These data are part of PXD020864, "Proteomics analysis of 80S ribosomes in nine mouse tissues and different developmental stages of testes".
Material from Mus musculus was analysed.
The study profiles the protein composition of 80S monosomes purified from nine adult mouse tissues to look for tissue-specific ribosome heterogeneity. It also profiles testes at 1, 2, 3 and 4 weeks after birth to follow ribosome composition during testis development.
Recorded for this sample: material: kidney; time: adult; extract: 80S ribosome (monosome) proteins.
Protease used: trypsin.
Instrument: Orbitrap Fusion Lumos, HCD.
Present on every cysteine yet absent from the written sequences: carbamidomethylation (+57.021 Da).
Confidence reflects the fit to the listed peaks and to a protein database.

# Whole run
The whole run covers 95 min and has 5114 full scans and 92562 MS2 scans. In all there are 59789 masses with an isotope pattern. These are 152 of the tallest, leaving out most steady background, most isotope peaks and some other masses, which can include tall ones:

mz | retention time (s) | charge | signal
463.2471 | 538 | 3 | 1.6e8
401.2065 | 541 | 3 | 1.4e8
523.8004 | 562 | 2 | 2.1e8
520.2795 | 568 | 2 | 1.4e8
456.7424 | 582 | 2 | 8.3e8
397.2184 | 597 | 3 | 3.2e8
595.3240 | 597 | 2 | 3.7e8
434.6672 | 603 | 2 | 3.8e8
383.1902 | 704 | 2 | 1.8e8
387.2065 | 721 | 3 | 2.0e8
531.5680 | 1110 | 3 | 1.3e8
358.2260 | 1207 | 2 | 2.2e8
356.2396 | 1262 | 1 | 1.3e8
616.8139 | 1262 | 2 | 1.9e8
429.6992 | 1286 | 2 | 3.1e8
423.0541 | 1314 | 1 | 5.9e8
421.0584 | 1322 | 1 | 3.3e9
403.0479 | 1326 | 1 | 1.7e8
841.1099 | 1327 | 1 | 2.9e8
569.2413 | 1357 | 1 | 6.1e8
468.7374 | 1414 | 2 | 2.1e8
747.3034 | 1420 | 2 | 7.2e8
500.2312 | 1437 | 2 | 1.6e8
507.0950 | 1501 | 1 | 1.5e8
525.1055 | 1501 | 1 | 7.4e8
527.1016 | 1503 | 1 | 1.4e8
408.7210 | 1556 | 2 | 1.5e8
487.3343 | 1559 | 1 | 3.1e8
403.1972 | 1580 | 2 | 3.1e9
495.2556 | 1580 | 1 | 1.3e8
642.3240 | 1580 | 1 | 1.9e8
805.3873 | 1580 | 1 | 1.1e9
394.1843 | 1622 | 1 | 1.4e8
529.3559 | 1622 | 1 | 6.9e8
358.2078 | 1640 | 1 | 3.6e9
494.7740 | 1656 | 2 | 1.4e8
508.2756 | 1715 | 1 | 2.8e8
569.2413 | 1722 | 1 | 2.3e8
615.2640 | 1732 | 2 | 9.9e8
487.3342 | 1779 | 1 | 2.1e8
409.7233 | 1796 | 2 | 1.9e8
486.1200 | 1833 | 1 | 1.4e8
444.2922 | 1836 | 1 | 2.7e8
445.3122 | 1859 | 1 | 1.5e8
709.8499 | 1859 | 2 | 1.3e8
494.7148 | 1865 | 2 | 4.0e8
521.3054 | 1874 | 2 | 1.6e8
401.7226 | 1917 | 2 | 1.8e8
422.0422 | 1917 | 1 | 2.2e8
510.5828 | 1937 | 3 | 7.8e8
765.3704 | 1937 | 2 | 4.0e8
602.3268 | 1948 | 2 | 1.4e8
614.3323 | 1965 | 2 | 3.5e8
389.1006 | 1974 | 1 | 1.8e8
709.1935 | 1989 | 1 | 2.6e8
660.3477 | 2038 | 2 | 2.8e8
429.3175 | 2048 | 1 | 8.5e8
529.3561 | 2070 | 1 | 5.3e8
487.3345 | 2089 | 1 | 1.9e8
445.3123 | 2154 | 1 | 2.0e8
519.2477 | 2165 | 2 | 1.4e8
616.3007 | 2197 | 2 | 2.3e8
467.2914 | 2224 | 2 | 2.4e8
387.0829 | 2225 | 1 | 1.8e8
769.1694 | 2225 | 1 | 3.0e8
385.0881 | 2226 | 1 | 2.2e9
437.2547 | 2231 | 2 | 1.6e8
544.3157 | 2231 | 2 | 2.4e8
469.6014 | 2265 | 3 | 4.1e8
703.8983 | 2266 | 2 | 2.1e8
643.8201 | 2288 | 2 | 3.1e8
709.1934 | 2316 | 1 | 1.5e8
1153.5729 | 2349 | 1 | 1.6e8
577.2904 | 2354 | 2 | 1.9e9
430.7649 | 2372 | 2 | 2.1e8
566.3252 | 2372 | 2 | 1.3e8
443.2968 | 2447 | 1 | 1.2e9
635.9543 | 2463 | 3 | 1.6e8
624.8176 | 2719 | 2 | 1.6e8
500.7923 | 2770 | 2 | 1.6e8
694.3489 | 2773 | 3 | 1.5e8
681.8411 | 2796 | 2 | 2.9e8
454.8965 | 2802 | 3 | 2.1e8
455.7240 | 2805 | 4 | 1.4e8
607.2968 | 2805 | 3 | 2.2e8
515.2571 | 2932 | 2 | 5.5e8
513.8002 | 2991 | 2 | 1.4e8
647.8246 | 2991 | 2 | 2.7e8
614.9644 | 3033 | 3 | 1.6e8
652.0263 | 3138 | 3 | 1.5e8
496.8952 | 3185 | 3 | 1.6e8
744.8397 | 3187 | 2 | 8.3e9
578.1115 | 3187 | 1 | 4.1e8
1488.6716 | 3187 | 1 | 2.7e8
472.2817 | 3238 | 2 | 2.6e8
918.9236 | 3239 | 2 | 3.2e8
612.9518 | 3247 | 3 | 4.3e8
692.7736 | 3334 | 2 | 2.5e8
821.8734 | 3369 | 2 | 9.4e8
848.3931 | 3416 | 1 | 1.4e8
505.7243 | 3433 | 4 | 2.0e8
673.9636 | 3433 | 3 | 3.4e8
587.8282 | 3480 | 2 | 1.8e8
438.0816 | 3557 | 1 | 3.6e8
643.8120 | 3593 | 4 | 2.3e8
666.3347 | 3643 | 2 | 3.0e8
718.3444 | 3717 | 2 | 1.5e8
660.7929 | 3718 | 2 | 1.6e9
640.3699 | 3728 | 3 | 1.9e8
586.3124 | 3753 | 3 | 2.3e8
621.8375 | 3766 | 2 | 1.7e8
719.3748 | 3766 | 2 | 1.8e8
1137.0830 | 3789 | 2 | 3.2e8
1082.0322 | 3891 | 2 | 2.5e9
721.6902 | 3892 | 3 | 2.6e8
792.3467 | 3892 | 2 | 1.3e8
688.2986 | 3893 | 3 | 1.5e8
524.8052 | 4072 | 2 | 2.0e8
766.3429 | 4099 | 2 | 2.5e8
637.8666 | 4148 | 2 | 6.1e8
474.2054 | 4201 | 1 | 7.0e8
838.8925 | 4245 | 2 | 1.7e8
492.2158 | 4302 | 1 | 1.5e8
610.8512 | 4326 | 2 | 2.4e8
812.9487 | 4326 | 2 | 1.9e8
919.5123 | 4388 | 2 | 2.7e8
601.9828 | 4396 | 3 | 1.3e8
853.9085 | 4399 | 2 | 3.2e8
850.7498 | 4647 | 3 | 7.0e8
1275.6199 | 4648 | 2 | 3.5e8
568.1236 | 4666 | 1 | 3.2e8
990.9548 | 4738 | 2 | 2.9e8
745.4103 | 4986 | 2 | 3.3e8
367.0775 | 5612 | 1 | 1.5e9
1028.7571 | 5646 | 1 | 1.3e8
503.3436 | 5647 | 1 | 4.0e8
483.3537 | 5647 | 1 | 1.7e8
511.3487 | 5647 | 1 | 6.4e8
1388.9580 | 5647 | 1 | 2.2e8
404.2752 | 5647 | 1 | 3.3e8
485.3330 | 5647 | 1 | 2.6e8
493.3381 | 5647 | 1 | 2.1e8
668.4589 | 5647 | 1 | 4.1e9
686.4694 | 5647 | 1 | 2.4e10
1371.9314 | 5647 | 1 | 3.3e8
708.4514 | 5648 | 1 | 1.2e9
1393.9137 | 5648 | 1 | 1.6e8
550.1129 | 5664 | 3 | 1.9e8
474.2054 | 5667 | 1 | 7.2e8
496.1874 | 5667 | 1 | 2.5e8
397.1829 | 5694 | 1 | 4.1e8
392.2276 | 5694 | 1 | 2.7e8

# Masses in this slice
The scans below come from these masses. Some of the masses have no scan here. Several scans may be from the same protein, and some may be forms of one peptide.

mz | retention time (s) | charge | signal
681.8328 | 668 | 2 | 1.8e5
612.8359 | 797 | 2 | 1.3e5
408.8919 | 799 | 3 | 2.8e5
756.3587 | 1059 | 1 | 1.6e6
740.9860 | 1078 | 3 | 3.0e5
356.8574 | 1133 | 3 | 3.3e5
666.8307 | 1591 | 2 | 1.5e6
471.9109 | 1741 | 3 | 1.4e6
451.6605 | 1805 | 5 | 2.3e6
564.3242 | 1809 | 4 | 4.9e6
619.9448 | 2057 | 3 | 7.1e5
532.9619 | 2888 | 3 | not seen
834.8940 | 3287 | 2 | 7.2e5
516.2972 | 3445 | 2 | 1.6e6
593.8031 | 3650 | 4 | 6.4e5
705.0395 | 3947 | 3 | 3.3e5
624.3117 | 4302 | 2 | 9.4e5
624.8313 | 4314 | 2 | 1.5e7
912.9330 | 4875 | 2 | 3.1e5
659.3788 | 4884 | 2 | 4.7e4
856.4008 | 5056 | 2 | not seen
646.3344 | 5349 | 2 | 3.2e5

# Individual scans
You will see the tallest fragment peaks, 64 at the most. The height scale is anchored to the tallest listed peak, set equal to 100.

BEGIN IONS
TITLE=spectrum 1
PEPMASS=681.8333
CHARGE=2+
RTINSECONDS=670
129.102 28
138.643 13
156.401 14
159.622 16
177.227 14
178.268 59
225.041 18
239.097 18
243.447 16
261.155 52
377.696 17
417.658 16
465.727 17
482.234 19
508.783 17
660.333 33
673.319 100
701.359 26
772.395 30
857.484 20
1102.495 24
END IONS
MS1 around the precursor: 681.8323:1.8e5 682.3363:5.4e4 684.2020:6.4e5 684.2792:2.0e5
Match: (carb)-RAVETTAQSDNK (prob. 0.30) or something else (prob. 0.70)
Assignments: 129.102 y1-H2O; 261.155 y2; 377.696 b7-H2O 2+; 482.234 b4-NH3; 673.319 precursor-NH3 2+; 701.359 b6; 772.395 b7; 1102.495 b10

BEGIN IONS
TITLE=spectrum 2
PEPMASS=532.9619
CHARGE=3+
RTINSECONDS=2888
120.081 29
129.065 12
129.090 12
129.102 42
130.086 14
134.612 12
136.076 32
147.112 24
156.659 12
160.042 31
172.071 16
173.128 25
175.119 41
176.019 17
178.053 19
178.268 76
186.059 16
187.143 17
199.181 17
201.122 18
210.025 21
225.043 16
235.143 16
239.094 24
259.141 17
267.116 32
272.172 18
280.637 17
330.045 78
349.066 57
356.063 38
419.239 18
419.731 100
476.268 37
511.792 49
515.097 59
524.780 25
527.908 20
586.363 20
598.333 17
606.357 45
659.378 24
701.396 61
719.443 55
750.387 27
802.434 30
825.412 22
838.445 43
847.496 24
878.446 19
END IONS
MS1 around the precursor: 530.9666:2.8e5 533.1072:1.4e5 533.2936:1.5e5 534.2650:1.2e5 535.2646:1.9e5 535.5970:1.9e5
Match: KAYATSQQIFQAIK (prob. 0.80) or something else (prob. 0.20)
Assignments: 120.081 immonium F; 129.102 y1-H2O; 130.086 y1-NH3; 136.076 immonium Y; 147.112 y1; 259.141 b5-H2O 2+; 606.357 y5; 719.443 y6; 750.387 b7; 847.496 y7; 878.446 b8

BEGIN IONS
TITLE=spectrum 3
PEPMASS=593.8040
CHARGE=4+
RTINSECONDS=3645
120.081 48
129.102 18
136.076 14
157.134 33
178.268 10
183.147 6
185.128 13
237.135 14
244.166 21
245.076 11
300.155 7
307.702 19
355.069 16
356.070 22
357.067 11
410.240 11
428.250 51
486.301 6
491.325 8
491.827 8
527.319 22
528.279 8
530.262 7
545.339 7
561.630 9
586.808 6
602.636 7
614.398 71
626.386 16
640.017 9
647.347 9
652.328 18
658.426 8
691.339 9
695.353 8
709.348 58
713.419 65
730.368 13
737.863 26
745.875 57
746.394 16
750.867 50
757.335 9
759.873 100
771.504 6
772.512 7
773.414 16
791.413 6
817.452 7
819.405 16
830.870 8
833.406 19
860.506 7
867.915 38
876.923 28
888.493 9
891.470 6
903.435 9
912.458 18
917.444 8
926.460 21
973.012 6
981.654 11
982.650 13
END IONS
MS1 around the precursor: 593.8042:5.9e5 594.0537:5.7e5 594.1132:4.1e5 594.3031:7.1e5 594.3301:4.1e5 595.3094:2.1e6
Match: ALDEYYDKHFTEFVPLRTK (prob. 0.60) or something else (prob. 0.40)
Assignments: 120.081 immonium F; 129.102 y1-H2O; 136.076 immonium Y; 157.134 a2; 185.128 b2; 300.155 b3; 307.702 y5 2+; 614.398 y5

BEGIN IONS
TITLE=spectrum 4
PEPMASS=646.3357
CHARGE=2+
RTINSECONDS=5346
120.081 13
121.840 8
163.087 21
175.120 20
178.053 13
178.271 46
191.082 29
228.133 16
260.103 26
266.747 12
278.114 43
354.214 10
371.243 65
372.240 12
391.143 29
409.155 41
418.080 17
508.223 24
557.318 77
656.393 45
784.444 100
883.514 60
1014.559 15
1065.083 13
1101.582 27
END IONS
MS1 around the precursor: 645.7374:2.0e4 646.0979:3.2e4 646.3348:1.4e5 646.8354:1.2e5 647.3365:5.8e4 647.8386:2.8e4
Match: (carb)-FSMVQVWPVR (prob. 0.90)
Assignments: 120.081 immonium F; 163.087 a1; 175.120 y1; 191.082 b1; 228.133 internal-VQ; 260.103 b2-H2O; 278.114 b2; 354.214 y3-NH3; 371.243 y3; 391.143 b3-H2O; 409.155 b3; 508.223 b4; 557.318 y4; 656.393 y5; 784.444 y6; 883.514 y7; 1014.559 y8; 1101.582 y9

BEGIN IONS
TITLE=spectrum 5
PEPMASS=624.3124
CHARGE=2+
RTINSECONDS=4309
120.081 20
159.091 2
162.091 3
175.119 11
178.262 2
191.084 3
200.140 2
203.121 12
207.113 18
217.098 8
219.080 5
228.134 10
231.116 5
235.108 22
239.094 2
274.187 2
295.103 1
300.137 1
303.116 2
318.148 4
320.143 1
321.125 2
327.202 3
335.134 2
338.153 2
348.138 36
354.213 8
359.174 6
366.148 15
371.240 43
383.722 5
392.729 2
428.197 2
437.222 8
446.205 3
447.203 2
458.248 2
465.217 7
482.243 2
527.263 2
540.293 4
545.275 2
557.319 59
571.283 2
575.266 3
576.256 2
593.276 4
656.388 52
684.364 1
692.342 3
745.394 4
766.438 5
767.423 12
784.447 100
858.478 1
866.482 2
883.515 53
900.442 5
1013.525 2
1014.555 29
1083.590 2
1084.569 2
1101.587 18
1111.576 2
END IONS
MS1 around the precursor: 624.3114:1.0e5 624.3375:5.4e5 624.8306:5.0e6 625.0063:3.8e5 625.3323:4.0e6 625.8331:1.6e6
Match: no reliable match

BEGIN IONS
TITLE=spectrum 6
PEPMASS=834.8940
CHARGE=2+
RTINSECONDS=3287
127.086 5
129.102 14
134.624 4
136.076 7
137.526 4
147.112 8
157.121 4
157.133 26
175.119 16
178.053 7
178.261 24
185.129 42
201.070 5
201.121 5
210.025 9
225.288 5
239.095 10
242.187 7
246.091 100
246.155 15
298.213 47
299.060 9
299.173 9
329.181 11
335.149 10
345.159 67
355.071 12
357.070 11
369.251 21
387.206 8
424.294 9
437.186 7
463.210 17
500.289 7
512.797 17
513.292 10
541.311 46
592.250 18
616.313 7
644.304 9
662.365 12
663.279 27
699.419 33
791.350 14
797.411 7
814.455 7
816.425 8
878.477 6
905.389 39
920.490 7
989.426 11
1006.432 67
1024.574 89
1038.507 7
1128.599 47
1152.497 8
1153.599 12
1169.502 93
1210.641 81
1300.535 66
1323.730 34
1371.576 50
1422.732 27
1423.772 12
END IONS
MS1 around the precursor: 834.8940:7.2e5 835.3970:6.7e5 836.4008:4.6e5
Match: ALLAMYTNQAEQCR (prob. 0.99)
Assignments: 136.076 immonium Y; 157.133 a2; 175.119 y1; 185.129 b2; 298.213 b3; 335.149 y2; 369.251 b4; 463.210 y3; 500.289 b5; 592.250 y4; 663.279 y5; 791.350 y6; 905.389 y7; 1006.432 y8; 1169.502 y9; 1300.535 y10; 1371.576 y11

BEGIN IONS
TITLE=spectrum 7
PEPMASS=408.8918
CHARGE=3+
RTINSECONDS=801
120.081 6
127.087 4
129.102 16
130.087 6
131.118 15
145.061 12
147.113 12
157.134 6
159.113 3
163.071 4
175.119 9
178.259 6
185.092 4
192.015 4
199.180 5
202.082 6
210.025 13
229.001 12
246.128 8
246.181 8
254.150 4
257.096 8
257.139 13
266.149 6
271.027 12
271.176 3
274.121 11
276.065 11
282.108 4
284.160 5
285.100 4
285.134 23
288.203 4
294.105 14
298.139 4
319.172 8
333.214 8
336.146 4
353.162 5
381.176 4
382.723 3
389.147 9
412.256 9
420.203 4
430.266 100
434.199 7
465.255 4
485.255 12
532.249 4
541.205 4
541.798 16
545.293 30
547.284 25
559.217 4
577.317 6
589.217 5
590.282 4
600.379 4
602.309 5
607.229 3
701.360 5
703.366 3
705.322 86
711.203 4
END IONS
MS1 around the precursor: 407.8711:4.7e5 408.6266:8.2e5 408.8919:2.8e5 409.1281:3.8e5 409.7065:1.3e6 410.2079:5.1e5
Match: AALIQHMERR (prob. 0.90)
Assignments: 175.119 y1; 420.203 y6-NH3 2+; 485.255 y7 2+; 541.798 y8 2+; 577.317 y9 2+
Looks chimeric with: LCDPSVK, charge 2, m/z 409.71; its peaks: 147.113 y1; 246.181 y2; 274.121 b2; 333.214 y3; 389.147 b3; 430.266 y4; 545.293 y5; 705.322 y6

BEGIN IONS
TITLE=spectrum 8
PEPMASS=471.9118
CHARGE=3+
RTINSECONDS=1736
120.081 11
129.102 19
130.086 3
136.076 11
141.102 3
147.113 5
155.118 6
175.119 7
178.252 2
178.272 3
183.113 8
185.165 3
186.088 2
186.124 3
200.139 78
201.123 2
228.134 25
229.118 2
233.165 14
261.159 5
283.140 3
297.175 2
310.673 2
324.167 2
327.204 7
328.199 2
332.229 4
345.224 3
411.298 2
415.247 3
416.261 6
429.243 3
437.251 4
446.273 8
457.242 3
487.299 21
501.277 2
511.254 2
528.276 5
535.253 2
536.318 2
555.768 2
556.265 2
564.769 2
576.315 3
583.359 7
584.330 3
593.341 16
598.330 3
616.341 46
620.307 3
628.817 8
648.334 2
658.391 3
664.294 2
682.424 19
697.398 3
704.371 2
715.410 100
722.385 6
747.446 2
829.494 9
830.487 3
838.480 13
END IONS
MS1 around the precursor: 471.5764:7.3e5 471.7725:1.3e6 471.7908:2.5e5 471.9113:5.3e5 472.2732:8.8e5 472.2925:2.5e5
Match: no peptide assigned

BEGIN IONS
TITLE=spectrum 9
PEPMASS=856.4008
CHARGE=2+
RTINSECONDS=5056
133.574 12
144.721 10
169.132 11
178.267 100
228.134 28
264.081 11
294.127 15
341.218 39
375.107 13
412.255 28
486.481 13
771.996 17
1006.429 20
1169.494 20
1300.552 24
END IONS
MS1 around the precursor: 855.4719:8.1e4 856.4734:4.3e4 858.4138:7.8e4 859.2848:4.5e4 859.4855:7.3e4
Match: (carb)-ALLAMYTNQAEQCR (prob. 0.40) or something else (prob. 0.60)
Assignments: 228.134 b2; 341.218 b3; 412.255 b4; 1006.429 y8; 1169.494 y9; 1300.552 y10

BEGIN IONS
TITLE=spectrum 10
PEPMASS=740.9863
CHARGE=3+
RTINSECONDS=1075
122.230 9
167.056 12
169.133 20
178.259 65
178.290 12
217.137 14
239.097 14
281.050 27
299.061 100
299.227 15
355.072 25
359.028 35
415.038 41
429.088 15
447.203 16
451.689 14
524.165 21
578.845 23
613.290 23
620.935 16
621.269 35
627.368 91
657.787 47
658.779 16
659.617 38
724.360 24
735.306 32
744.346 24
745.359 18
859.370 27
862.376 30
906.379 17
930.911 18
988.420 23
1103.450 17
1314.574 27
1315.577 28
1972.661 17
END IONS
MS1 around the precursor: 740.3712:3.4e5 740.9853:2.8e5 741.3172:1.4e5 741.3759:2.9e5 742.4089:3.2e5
Match: LMDHGQSHPDDKDMYSTRS picked at isotope +1 (prob. 0.90)
Assignments: 217.137 a2; 613.290 y5; 620.935 y16 3+; 621.269 y16 3+ 13C; 657.787 y11 2+; 744.346 y6; 859.370 y7; 862.376 y15 2+; 906.379 b8; 930.911 y16 2+; 988.420 y17 2+; 1314.574 y11; 1315.577 y11 13C

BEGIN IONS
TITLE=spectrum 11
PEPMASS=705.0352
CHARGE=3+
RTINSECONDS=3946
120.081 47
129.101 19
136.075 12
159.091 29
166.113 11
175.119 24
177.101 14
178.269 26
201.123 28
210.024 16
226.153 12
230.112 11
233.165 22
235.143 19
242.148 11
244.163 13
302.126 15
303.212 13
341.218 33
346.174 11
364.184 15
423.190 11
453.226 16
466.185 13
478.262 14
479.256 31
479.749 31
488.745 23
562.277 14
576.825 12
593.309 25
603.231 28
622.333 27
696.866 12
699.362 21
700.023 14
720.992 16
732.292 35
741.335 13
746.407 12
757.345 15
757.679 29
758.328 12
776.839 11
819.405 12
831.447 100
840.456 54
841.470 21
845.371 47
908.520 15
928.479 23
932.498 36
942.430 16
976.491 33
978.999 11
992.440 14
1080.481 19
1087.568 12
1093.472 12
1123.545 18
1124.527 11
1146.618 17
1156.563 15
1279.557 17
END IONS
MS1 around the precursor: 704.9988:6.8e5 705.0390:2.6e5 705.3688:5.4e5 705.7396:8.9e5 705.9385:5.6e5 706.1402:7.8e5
Match: RMLAMPLDLDALSPEERR (prob. 0.90)
Assignments: 166.113 y2 2+; 175.119 y1; 201.123 b3 2+; 479.256 y8 2+; 593.309 y10 2+; 699.362 precursor-NH3 3+; 928.479 b8; 978.999 y17 2+; 1156.563 b10

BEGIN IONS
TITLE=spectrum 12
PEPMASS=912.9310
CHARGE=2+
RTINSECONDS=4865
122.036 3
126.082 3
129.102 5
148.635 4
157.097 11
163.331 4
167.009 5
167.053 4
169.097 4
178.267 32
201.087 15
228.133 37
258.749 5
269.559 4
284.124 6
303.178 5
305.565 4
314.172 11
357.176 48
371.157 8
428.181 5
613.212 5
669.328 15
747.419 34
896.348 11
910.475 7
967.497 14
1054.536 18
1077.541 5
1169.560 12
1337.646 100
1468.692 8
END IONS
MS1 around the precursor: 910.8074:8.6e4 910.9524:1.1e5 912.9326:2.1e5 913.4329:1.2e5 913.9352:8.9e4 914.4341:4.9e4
Match: (carb)-LAEMPADSGYPAYLGAR (prob. 0.85) or something else (prob. 0.15)
Assignments: 129.102 a1; 157.097 b1; 169.097 internal-PA; 201.087 internal-AE; 228.133 b2; 284.124 internal-PAD; 303.178 y3; 357.176 b3; 371.157 internal-PADS; 669.328 y13 2+; 747.419 y7; 910.475 y8; 967.497 y9; 1054.536 y10; 1169.560 y11; 1337.646 y13; 1468.692 y14

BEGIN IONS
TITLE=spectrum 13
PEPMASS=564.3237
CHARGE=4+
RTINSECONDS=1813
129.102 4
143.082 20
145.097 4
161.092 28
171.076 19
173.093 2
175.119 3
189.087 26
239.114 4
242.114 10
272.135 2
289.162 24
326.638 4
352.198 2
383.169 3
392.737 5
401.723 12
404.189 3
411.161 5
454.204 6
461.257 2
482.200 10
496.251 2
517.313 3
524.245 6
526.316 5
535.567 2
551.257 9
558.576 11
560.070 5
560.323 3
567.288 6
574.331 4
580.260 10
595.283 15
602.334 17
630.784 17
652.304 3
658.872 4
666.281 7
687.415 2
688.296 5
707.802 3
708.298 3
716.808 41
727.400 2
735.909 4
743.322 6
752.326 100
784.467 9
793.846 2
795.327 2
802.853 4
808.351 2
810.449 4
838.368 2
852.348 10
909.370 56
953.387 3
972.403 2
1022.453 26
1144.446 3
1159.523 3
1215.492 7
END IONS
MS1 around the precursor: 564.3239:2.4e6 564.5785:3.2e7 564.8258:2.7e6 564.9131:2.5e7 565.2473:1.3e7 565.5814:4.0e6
Match: QVRPVTEKLPANHPLLTGQR (prob. 0.90)
Assignments: 175.119 y1; 392.737 y7 2+; 461.257 b8-NH3 2+; 517.313 b9-H2O 2+; 526.316 b9 2+; 560.070 precursor-NH3 4+; 560.323 precursor-NH3 4+ 13C; 574.331 y5; 602.334 y11 2+; 658.872 y12 2+; 687.415 y6; 727.400 b13-NH3 2+; 735.909 b13 2+; 784.467 y7; 810.449 b7

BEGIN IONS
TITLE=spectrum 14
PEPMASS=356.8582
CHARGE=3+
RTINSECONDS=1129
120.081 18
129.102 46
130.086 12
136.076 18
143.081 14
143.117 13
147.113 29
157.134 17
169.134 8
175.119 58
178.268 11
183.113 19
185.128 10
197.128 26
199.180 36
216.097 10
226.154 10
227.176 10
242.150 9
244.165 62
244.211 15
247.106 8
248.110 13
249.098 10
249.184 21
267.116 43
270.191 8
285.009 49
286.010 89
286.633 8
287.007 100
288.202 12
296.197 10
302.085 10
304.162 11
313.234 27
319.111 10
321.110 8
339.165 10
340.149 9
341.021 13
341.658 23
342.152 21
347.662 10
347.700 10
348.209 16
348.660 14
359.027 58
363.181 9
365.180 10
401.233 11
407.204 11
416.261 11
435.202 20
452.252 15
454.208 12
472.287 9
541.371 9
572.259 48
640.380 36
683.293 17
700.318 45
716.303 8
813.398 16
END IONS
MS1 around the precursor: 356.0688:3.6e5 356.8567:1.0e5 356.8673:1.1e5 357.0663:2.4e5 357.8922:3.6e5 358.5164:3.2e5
Match: AALIQHMER (prob. 0.99)
Assignments: 143.081 b2; 175.119 y1; 286.633 y4 2+; 304.162 y2; 341.658 y5-H2O 2+; 342.152 y5-NH3 2+; 407.204 y6 2+; 435.202 y3; 572.259 y4; 683.293 y5-NH3; 700.318 y5; 813.398 y6

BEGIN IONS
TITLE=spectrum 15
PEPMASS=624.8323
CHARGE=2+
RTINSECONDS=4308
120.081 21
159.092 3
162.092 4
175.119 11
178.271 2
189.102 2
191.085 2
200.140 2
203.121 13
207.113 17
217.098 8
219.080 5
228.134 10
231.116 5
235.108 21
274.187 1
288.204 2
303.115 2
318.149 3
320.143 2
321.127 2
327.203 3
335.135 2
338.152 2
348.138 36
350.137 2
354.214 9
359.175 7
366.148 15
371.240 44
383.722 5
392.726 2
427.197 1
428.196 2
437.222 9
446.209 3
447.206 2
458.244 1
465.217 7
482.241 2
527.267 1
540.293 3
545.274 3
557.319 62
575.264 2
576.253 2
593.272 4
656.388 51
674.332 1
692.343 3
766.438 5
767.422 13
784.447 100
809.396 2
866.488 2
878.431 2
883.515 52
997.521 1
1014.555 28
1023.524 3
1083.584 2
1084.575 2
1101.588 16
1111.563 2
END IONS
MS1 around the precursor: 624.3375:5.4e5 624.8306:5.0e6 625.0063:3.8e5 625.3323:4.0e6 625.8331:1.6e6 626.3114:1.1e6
Relative to scan 4, the neutral mass is about 43.01 Da lighter. Shared peaks include scan 4's y1, y3, y4, y5, y6, y7, y8 and y9. Moved by the same mass: that scan's b2 to 235.108, b3 to 366.148, b4 to 465.217.
Match: FSMVQVWPVR (prob. 0.99)
Assignments: 120.081 immonium F; 159.092 immonium W; 175.119 y1; 191.085 internal-SM-CO; 200.140 internal-VQ-CO; 203.121 internal-MV-CO; 207.113 a2; 217.098 b2-H2O; 219.080 internal-SM; 228.134 internal-VQ; 231.116 internal-MV; 235.108 b2; 274.187 y2; 318.149 internal-SMV; 327.203 internal-VQV; 338.152 a3; 348.138 b3-H2O; 354.214 y3-NH3; 359.175 internal-MVQ; 366.148 b3; 371.240 y3; 392.726 y6 2+; 437.222 a4; 446.209 internal-SMVQ; 447.206 b4-H2O; 458.244 internal-MVQV; 465.217 b4; 540.293 y4-NH3; 557.319 y4; 575.264 b5-H2O; 576.253 b5-NH3; 593.272 b5; 656.388 y5; 674.332 b6-H2O; 692.343 b6; 767.422 y6-NH3; 784.447 y6; 866.488 y7-NH3; 878.431 b7; 883.515 y7; 997.521 y8-NH3; 1014.555 y8; 1083.584 y9-H2O; 1101.588 y9

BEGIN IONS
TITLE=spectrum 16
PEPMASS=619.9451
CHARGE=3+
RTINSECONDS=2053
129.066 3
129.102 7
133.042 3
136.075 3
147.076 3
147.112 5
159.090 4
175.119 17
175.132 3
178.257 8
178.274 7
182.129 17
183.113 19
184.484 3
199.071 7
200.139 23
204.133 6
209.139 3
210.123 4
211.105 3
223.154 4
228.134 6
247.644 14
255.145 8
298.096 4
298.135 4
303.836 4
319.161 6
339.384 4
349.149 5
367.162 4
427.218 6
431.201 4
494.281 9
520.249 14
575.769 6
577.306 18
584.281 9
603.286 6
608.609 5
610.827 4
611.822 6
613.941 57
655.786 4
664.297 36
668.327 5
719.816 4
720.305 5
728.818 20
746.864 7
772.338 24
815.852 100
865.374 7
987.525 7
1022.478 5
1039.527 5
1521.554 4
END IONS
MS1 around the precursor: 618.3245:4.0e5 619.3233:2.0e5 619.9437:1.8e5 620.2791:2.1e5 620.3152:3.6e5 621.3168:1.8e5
Match: QVSSECQGEMLDYRR (prob. 0.99)
Assignments: 133.042 immonium C(cam); 136.075 immonium Y; 175.119 y1; 200.139 a2; 210.123 b2-H2O; 211.105 b2-NH3; 228.134 b2; 247.644 y3 2+; 298.135 b3-NH3; 427.218 y6 2+; 494.281 y3; 520.249 y8 2+; 575.769 y9-NH3 2+; 584.281 y9 2+; 613.941 precursor-H2O 3+; 655.786 y10-NH3 2+; 664.297 y10 2+; 719.816 y11-H2O 2+; 720.305 y11-NH3 2+; 728.818 y11 2+; 772.338 y12 2+; 815.852 y13 2+; 865.374 y14 2+; 1022.478 y8-NH3

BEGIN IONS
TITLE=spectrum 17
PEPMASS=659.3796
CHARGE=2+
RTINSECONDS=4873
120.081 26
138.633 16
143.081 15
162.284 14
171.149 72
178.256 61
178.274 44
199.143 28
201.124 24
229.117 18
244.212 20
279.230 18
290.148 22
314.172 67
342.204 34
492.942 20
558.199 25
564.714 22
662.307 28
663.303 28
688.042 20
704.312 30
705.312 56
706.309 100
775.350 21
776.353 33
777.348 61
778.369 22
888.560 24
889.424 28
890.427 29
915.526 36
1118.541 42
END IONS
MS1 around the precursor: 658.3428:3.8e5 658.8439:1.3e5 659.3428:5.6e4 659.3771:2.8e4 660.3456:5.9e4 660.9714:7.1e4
Match: unknown

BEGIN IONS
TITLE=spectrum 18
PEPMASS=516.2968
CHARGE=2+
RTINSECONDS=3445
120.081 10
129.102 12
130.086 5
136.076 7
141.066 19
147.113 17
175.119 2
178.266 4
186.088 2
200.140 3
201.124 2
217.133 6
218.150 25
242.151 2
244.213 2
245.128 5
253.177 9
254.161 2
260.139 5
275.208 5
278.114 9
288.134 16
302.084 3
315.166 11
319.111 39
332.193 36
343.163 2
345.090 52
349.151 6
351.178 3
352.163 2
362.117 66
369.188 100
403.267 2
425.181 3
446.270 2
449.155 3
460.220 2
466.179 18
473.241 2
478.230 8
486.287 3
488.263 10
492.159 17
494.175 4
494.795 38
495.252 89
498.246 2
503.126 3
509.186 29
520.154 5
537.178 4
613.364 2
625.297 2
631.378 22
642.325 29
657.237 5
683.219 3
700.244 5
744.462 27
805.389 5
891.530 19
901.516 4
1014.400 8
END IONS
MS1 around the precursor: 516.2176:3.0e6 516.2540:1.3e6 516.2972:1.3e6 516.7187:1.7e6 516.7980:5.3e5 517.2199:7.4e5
Match: (carb)-PFLDIQKK (prob. 0.85) or something else (prob. 0.15)
Assignments: 120.081 immonium F; 129.102 y1-H2O; 130.086 y1-NH3; 141.066 b1; 147.113 y1; 260.139 a2; 275.208 y2; 288.134 b2; 403.267 y3; 446.270 y7 2+; 613.364 y5-H2O; 631.378 y5; 744.462 y6; 891.530 y7

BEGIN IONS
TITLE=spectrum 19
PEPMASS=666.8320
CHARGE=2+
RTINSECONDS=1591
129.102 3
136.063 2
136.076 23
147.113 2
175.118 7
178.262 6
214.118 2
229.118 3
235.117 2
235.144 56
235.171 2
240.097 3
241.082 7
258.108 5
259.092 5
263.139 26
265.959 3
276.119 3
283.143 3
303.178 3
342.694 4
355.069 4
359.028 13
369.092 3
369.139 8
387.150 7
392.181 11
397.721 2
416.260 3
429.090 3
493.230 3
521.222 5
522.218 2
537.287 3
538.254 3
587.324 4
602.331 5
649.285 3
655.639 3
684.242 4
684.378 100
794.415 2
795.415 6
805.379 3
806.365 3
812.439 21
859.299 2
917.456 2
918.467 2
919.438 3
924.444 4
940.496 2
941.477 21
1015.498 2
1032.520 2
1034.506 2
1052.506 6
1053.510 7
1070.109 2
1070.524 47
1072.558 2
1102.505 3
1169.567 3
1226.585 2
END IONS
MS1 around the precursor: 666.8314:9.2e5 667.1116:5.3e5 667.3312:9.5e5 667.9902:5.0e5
Match: YVEEQPGNLQR (prob. 0.99)
Assignments: 136.076 immonium Y; 175.118 y1; 229.118 internal-VE; 235.144 a2; 240.097 internal-EQ-H2O; 241.082 internal-EE-H2O; 258.108 internal-EQ; 259.092 internal-EE; 263.139 b2; 303.178 y2; 342.694 y6 2+; 369.139 internal-EEQ-H2O; 387.150 internal-EEQ; 392.181 b3; 416.260 y3; 493.230 a4; 521.222 b4; 587.324 y5; 649.285 b5; 684.378 y6; 795.415 y7-NH3; 812.439 y7; 924.444 y8-NH3; 941.477 y8; 1052.506 y9-H2O; 1053.510 y9-NH3; 1070.524 y9

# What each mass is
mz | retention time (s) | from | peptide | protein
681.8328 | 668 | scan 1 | (carb)-RAVETTAQSDNK (only a guess) | Atp6v1a, if the peptide is right
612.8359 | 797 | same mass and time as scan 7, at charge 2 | AALIQHMERR | Agxt2
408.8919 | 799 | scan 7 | AALIQHMERR | Agxt2
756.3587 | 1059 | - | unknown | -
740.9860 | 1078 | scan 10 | LMDHGQSHPDDKDMYSTRS picked at isotope +1 | Apool
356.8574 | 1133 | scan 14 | AALIQHMER | Agxt2
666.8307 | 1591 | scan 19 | YVEEQPGNLQR | Apool
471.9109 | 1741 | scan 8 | unknown | -
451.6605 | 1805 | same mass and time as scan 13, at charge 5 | QVRPVTEKLPANHPLLTGQR | Atp6v1a
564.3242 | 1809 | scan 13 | QVRPVTEKLPANHPLLTGQR | Atp6v1a
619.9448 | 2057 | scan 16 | QVSSECQGEMLDYRR | Glg1
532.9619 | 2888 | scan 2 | KAYATSQQIFQAIK (uncertain) | Apool, if the peptide is right
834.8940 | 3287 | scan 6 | ALLAMYTNQAEQCR | Srp72
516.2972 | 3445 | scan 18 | (carb)-PFLDIQKK | Ndufs5
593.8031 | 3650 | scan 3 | ALDEYYDKHFTEFVPLRTK (uncertain) | Atp6v1a, if the peptide is right
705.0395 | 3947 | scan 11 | RMLAMPLDLDALSPEERR | Mrpl55
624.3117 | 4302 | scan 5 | unknown | -
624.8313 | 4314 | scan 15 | FSMVQVWPVR | Atp6v1a
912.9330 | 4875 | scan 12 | (carb)-LAEMPADSGYPAYLGAR | Atp6v1a
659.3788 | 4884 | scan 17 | unknown | -
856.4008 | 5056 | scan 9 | (carb)-ALLAMYTNQAEQCR (only a guess) | Srp72, if the peptide is right
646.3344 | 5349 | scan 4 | (carb)-FSMVQVWPVR | Atp6v1a

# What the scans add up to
- Scans 4, 12, 13 and 15: 3 peptides of V-type proton ATPase catalytic subunit A (Atp6v1a, P50516). These scans cover residues 203-232 and 365-381 of its 617 residues. Scans 1 and 3 may belong here too.
- Scans 7 and 14: 2 peptides of Alanine--glyoxylate aminotransferase 2, mitochondrial (Agxt2, Q3UEG6). These scans cover residues 502-511 of its 513 residues.
- Scans 10 and 19: 2 peptides of MICOS complex subunit Mic27 (Apool, Q78IK4). These scans cover residues 53-63 and 247-265 of its 265 residues. Scan 2 may belong here too.